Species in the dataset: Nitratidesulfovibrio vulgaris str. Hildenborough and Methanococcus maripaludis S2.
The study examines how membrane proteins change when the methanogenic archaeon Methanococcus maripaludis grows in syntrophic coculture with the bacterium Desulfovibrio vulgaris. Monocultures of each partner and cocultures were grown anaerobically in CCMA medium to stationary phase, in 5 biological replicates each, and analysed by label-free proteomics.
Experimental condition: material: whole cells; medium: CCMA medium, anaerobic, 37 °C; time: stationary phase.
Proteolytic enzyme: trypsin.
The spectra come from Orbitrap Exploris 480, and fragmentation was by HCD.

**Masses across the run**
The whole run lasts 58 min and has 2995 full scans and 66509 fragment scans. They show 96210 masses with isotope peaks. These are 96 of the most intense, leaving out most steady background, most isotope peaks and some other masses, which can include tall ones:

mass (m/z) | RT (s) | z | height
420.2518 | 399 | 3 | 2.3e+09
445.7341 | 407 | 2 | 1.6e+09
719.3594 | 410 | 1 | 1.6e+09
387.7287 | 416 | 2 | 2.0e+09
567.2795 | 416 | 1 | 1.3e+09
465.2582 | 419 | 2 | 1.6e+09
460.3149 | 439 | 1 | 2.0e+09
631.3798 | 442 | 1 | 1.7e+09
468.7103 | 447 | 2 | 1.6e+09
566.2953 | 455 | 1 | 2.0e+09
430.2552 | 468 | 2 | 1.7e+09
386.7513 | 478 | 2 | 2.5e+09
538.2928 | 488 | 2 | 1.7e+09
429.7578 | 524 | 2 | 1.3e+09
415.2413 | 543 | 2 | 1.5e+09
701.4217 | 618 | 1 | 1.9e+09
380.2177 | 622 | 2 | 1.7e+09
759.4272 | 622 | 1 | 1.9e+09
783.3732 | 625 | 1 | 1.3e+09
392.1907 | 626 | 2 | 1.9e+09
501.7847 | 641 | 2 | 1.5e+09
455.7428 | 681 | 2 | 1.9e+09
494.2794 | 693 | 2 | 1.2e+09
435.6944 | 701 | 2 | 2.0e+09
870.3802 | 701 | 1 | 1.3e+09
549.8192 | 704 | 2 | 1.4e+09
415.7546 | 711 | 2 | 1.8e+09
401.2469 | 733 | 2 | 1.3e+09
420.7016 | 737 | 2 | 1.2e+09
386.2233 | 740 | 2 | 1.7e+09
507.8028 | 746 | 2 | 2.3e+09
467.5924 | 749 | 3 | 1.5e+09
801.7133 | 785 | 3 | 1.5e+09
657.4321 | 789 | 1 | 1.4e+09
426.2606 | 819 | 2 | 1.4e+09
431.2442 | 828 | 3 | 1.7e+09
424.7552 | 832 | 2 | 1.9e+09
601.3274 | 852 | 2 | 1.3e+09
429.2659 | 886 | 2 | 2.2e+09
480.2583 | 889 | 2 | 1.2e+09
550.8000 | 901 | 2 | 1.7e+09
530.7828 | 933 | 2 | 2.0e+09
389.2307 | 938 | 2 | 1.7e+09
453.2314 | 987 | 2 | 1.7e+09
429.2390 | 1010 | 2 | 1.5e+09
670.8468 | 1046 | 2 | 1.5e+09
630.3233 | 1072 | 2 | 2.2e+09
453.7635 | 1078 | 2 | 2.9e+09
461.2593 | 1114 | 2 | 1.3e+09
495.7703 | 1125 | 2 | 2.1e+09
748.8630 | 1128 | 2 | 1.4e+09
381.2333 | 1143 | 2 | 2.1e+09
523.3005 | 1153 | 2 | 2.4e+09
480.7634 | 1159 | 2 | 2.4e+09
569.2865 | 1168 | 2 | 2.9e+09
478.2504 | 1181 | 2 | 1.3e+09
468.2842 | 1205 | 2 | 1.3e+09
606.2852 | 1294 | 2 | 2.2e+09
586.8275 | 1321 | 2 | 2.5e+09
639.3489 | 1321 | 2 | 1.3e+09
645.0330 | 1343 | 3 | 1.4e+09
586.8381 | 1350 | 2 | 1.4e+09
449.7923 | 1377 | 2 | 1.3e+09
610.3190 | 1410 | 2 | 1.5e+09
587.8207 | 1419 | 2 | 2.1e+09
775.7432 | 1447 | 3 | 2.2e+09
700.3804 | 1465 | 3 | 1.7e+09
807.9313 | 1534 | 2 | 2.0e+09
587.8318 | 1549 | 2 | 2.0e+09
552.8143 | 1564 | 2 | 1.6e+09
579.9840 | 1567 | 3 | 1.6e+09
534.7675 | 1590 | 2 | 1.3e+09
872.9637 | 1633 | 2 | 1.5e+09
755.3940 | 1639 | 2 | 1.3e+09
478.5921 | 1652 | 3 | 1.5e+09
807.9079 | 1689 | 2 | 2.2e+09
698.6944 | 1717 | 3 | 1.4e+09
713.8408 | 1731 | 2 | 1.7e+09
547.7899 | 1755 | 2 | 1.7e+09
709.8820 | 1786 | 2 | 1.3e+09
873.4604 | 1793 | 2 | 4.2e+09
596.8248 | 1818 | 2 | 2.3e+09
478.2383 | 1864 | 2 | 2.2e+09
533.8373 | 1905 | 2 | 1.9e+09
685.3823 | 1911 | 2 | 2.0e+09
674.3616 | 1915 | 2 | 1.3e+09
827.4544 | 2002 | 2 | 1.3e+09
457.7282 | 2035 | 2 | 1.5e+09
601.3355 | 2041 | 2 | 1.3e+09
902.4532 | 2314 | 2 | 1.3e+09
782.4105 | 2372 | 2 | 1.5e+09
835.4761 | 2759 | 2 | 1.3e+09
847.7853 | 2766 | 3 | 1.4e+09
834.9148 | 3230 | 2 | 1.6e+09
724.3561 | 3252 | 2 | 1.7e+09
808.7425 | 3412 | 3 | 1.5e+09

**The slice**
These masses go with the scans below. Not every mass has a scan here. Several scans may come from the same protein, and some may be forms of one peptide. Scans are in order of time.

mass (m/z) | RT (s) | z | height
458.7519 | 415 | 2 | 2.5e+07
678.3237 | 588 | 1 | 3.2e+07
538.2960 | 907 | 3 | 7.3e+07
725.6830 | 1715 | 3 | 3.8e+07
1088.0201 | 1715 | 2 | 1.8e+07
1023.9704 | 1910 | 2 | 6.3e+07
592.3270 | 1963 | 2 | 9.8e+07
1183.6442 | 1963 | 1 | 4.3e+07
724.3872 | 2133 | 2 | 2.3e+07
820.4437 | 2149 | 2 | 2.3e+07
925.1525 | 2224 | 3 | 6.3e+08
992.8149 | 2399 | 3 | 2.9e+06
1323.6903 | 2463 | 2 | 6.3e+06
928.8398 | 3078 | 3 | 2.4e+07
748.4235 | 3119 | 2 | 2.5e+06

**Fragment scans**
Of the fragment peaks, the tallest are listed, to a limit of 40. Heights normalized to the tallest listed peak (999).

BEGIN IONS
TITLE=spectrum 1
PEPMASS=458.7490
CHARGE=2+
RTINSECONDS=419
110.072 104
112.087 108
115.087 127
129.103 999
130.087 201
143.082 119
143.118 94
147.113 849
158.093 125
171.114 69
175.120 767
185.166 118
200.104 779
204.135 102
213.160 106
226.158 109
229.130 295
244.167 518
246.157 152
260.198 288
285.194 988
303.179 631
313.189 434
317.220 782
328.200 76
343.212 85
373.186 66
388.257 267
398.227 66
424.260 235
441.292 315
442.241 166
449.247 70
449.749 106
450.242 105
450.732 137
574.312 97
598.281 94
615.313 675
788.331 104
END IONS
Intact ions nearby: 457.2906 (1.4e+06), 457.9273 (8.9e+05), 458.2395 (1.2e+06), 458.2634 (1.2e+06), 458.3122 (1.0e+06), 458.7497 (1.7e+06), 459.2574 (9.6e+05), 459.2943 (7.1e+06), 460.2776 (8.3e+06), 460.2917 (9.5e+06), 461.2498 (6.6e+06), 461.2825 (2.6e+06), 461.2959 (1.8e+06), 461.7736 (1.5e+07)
Sequence: unknown

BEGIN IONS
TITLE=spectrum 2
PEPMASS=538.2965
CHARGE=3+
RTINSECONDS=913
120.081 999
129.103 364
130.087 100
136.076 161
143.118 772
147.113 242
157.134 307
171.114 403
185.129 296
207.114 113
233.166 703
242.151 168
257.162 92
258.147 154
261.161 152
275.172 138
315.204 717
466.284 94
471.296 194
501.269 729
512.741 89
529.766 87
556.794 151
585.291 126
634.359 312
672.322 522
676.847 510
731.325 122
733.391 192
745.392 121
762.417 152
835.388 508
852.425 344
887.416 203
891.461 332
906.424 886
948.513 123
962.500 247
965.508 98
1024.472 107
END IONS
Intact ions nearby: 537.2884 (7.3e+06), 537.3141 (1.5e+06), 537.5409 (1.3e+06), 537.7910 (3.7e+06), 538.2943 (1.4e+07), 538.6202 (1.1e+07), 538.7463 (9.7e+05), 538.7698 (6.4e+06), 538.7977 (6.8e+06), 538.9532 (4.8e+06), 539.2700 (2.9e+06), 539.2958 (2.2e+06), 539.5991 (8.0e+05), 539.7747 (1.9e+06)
Sequence: no confident match
Several fragments fit a peptide of similar m/z: GIAYSYSSTK (2+), giving y1 147.113, b2 171.114, b3 242.151, y5 585.291, y6 672.322, y7 835.388, y8 906.424

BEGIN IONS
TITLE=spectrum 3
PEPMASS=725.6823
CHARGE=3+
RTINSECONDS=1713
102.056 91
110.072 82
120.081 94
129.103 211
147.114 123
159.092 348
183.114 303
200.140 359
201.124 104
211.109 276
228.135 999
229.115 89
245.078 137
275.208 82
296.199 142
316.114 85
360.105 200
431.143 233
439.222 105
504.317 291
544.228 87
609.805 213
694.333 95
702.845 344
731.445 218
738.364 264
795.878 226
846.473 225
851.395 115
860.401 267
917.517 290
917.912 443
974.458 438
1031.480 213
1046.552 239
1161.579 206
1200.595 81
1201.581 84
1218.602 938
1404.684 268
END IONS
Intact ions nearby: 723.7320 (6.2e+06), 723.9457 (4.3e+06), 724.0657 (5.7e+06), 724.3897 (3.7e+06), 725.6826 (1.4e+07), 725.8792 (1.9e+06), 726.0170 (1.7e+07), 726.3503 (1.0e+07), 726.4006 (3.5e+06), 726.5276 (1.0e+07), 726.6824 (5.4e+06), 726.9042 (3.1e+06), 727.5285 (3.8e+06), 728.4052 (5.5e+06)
Sequence: LNLDEDAWGDEADNLGTAKK (99%)
Protein: Porin (DVU_0273, Q72FE1, Nitratidesulfovibrio vulgaris)
What each peak is:
mz,ion
228.135,b2
1218.602,y12
917.912,y17++
974.458,y18++
200.140,a2
159.092,imm(W)
702.845,y13++
504.317,y5
917.517,y9
211.109,b2-NH3
1404.684,y13
860.401,y16++
738.364,y14++
1046.552,y10
431.143,internal-DEDA
795.878,y15++
846.473,y8
731.445,y7
609.805,y12++
1031.480,y19++
129.103,y1-H2O
1161.579,y11
360.105,internal-DED
245.078,internal-DE
147.114,y1
851.395,y16-H2O++
439.222,b4-NH3
694.333,y13-NH3++
102.056,imm(E)
316.114,internal-EDA
1201.581,y12-NH3
275.208,y2
1200.595,y12-H2O

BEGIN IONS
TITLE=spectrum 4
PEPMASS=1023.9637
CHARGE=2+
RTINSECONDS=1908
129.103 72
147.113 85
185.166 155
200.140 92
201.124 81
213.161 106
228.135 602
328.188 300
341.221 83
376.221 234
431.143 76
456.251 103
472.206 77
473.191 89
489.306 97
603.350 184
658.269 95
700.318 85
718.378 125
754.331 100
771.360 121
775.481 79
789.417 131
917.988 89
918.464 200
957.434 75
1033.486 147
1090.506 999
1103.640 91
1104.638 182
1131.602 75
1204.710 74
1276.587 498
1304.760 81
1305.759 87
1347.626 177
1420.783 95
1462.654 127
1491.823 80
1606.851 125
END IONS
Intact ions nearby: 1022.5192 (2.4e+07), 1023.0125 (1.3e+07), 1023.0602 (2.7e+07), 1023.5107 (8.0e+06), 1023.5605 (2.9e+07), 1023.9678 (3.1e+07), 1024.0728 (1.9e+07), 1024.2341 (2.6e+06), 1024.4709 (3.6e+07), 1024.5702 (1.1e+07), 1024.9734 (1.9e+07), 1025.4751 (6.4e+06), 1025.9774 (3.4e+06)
Against scan 3, this peptide measures about 128.11 Da lighter. The peaks in common include that scan's b2 and y1. Shifted by that mass: scan 3's y8 to 718.378 (y7 here), y9 to 789.417 (y8 here), y11 to 1033.486 (y10 here), y12 to 1090.506 (y11 here), y13 to 1276.587 (y12 here).
Sequence: LNLDEDAWGDEADNLGTAK (90%)
Protein: Porin (DVU_0273, Q72FE1, Nitratidesulfovibrio vulgaris)
What each peak is:
mz,ion
1090.506,y11
228.135,b2
1276.587,y12
376.221,y4
918.464,y9
603.350,y6
1347.626,y13
1033.486,y10
789.417,y8
1462.654,y14
718.378,y7
771.360,b7
456.251,b4
754.331,b7-NH3
489.306,y5
200.140,a2
473.191,internal-LDED
700.318,b6
147.113,y1
341.221,b3
201.124,y2-NH3
472.206,internal-NLDE
431.143,internal-DEDA
957.434,b8
129.103,y1-H2O

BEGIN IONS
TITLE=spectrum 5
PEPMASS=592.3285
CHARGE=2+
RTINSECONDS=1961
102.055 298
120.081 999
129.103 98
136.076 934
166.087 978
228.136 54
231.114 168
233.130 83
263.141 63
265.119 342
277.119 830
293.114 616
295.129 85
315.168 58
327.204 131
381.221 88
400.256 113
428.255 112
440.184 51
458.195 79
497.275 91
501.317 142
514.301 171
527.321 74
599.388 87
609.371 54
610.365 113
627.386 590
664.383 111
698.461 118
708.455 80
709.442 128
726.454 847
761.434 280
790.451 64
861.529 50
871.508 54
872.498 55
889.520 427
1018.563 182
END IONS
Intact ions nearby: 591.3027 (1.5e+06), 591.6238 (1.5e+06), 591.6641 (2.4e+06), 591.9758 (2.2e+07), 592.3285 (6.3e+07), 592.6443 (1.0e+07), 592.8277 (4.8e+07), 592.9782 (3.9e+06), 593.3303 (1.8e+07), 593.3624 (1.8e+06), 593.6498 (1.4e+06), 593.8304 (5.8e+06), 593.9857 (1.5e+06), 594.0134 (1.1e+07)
Sequence: KATVNLVYEF (99%)
Protein: Porin (DVU_0273, Q72FE1, Nitratidesulfovibrio vulgaris)
What each peak is:
mz,ion
120.081,imm(F)
166.087,y1
136.076,imm(Y)
726.454,b7
277.119,y2-H2O
293.114,internal-YE
627.386,b6
889.520,b8
265.119,internal-YE-CO
102.055,imm(E)
1018.563,b9
514.301,b5
327.204,internal-VNL
698.461,a7
400.256,b4
610.365,b6-NH3
428.255,internal-TVNL
497.275,b5-NH3
599.388,a6
295.129,y2
458.195,y3
263.141,internal-VY
315.168,internal-TVN
872.498,b8-NH3
871.508,b8-H2O
228.136,internal-NL
609.371,b6-H2O
440.184,y3-H2O
861.529,a8

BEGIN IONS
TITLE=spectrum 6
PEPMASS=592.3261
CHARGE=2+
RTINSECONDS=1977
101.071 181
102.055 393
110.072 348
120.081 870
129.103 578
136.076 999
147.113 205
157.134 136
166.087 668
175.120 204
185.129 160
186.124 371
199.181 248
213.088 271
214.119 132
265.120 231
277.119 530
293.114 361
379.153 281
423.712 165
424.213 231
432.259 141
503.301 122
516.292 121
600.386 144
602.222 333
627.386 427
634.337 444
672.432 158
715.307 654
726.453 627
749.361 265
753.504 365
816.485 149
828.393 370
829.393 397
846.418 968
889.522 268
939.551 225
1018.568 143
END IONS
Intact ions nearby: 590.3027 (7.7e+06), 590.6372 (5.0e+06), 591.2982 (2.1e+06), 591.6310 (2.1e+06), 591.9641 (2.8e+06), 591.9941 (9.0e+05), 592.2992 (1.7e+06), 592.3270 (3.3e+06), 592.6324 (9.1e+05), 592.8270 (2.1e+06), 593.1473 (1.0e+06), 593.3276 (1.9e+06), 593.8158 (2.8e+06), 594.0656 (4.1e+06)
The same precursor as scan 5 and at about the same time. Shared peaks include scan 5's b6, b7, b8, b9 and y1.
Sequence: KATVNLVYEF (90%)
Protein: Porin (DVU_0273, Q72FE1, Nitratidesulfovibrio vulgaris)
What each peak is:
mz,ion
136.076,imm(Y)
120.081,imm(F)
166.087,y1
726.453,b7
277.119,y2-H2O
627.386,b6
102.055,imm(E)
889.522,b8
1018.568,b9

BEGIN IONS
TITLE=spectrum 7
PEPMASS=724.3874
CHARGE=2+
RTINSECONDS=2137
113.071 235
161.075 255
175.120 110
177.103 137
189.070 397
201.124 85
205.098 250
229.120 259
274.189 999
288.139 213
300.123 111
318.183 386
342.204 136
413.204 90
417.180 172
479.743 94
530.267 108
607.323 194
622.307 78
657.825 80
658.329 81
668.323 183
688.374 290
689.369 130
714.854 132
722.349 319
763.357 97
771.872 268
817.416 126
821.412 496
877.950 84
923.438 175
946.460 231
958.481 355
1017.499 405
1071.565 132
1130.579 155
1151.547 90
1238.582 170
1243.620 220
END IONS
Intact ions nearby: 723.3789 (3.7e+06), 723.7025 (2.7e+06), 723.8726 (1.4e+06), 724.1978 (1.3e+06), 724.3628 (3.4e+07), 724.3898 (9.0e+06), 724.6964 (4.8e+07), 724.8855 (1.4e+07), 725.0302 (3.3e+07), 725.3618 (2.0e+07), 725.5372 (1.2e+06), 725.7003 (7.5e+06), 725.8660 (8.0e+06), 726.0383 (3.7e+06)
Sequence: GFLLAEEPEMAIK (99%)
Protein: Uncharacterized protein MMP0618 (MMP0618, P0CW49, Methanococcus maripaludis)
What each peak is:
mz,ion
1017.499,y9
318.183,b3
688.374,y6
205.098,b2
946.460,y8
1130.579,y10
177.103,a2
817.416,y7
Likely interfering peptide: IPSDIYATYMFK (2+), giving b4 413.204, y7 923.438, y9 1151.547, y10 1238.582

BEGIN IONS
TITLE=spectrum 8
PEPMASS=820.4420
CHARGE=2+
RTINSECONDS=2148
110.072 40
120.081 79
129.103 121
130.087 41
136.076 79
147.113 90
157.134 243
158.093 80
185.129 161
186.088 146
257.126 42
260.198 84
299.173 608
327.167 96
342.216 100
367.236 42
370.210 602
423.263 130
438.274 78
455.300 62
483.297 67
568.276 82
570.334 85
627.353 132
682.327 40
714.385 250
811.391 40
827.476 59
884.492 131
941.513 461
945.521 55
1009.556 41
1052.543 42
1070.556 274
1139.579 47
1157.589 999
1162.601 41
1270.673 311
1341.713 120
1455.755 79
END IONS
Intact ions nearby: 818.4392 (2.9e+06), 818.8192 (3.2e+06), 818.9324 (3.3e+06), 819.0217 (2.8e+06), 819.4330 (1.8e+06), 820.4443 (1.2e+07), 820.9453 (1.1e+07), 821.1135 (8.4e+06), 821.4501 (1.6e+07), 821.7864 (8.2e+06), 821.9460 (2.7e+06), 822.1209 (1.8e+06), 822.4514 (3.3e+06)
Sequence: AINALSEGGISGFYLK (99%)
Protein: Uncharacterized protein MMP0618 (MMP0618, P0CW49, Methanococcus maripaludis)
What each peak is:
mz,ion
1157.589,y11
299.173,b3
370.210,b4
941.513,y9
1270.673,y12
1070.556,b12
714.385,y6
157.134,a2
185.129,b2
186.088,internal-NA
627.353,y5
884.492,y8
423.263,y3
129.103,y1-H2O
1341.713,y13
342.216,a4
147.113,y1
260.198,y2
158.093,internal-NA-CO
1455.755,y14
120.081,imm(F)
136.076,imm(Y)
483.297,b5
455.300,a5
827.476,y7
1139.579,y11-H2O
1052.543,b12-H2O
130.087,y1-NH3

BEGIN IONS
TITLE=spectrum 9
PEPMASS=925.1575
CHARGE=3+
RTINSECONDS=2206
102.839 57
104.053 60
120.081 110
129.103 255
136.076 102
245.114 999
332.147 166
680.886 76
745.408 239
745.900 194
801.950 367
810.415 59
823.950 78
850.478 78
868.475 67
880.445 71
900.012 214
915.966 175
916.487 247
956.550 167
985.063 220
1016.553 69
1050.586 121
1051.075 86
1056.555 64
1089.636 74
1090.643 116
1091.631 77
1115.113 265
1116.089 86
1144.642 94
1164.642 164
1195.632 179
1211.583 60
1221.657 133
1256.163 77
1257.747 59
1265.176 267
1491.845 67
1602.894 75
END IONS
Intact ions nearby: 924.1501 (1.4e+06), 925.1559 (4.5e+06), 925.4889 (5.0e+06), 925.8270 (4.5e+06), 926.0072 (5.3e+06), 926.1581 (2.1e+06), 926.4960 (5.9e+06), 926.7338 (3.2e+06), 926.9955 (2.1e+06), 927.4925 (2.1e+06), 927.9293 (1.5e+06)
Sequence: KKLENDRYTLVELPVLGMEVNSPE (99%)
Protein: Uncharacterized protein MMP0618 (MMP0618, P0CW49, Methanococcus maripaludis)
What each peak is:
mz,ion
245.114,y2
801.950,b13++
1265.176,b22++
1115.113,b19++
129.103,b2++
745.408,b12++
985.063,b17++
900.012,b15++
956.550,b16++
332.147,y3
1164.642,b20++
1221.657,b21++
1050.586,b18++
136.076,imm(Y)
850.478,b14++
1256.163,b22-H2O++
680.886,b11++
1602.894,b13
104.053,imm(M)

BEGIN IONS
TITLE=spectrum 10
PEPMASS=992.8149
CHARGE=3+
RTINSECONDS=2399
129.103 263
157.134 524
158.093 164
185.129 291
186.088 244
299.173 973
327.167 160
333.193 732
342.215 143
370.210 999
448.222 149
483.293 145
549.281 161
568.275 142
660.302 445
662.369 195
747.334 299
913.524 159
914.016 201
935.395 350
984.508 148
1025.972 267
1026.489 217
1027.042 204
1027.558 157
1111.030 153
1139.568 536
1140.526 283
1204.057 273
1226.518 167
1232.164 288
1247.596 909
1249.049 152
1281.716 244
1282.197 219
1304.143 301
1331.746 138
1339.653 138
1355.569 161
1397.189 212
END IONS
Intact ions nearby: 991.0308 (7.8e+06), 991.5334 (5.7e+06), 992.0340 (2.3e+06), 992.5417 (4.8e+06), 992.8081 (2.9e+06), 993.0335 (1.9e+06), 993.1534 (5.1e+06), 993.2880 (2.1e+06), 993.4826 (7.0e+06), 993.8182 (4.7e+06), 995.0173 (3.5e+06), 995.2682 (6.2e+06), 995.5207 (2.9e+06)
Relative to scan 8, this peptide measures about 1336.55 Da heavier. The peaks in common include that scan's b2, b3, b4 and b5.
Sequence: AINALSEGGISGFYLKEYQGMSPDDWK (99%)
Protein: Uncharacterized protein MMP0618 (MMP0618, P0CW49, Methanococcus maripaludis)
What each peak is:
mz,ion
370.210,b4
299.173,b3
333.193,y2
157.134,a2
660.302,y5
935.395,y8
747.334,y6
185.129,b2
1204.057,y21++
1025.972,y17++
129.103,y1-H2O
186.088,internal-NA
1226.518,y10
158.093,internal-NA-CO
1355.569,y11
1111.030,y19++
448.222,y3
483.293,b5
342.215,a4

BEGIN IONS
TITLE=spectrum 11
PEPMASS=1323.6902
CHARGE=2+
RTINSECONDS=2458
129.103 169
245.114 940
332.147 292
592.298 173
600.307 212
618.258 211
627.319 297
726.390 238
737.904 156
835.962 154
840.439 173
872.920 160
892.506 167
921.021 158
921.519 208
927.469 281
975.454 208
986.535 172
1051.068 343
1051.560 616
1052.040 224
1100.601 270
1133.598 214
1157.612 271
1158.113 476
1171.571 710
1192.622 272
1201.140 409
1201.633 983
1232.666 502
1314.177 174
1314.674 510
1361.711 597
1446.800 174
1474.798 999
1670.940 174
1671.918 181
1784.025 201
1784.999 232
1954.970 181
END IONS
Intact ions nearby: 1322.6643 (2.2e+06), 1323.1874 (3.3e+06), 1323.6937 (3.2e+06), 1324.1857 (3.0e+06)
Sequence: KLENDRYTLVELPVLGMEVNSPE as its M+1 isotope (99%)
Protein: Uncharacterized protein MMP0618 (MMP0618, P0CW49, Methanococcus maripaludis)
What each peak is:
mz,ion
1474.798,b12
1201.633,b21++ iso1
245.114,y2
1171.571,y11
1361.711,b11
1314.674,parent-NH3++
1232.666,b10
1158.113,b20++ iso1
1201.140,b21++
1051.068,b18++
627.319,internal-PVLGME
332.147,y3
1192.622,b21-NH3++
1157.612,b20++
1100.601,b19++
1133.598,b9
600.307,b5
921.519,b16++ iso1
975.454,y9
1784.025,b15
1314.177,parent-H2O++
1670.940,b14
1446.800,a12
986.535,b17++
892.506,b15++
921.021,b16++
737.904,b12++
835.962,b14++

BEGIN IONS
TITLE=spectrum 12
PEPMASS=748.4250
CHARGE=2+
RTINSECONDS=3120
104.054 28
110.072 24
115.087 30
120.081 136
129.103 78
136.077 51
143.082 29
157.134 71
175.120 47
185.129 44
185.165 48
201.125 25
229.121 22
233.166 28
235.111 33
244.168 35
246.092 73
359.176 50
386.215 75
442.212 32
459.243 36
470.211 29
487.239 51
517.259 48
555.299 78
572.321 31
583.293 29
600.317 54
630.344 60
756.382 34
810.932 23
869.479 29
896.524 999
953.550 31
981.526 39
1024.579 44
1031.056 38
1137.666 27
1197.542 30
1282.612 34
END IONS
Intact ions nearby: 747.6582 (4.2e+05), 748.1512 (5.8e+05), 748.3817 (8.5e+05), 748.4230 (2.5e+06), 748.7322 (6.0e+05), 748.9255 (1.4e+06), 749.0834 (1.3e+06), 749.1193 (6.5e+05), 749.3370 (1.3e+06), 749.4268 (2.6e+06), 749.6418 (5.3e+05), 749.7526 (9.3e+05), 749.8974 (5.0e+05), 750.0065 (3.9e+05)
Sequence: no reliable match

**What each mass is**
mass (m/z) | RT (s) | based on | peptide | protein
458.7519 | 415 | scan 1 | unknown | -
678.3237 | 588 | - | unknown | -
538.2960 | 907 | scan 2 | unknown | -
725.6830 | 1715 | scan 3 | LNLDEDAWGDEADNLGTAKK | Porin (Q72FE1)
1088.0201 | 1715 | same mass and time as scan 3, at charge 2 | LNLDEDAWGDEADNLGTAKK | Porin (Q72FE1)
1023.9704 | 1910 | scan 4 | LNLDEDAWGDEADNLGTAK | Porin (Q72FE1)
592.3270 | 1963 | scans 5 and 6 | KATVNLVYEF | Porin (Q72FE1)
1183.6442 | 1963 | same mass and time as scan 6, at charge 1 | KATVNLVYEF | Porin (Q72FE1)
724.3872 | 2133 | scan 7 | GFLLAEEPEMAIK | MMP0618
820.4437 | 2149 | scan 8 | AINALSEGGISGFYLK | MMP0618
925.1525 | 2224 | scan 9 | KKLENDRYTLVELPVLGMEVNSPE | MMP0618
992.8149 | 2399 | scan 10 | AINALSEGGISGFYLKEYQGMSPDDWK | MMP0618
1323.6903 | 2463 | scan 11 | KLENDRYTLVELPVLGMEVNSPE as its M+1 isotope | MMP0618
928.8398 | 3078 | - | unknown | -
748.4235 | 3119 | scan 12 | unknown | -

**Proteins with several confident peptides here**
- Scans 3, 4, 5 and 6: 3 peptides of Porin (DVU_0273, Q72FE1, Nitratidesulfovibrio vulgaris). These scans cover residues 477-505 of its 505 residues.
- Scans 7, 8, 9, 10 and 11: 5 peptides of Uncharacterized protein MMP0618 (MMP0618, P0CW49, Methanococcus maripaludis). These scans cover residues 17-56 and 86-109 of its 109 residues.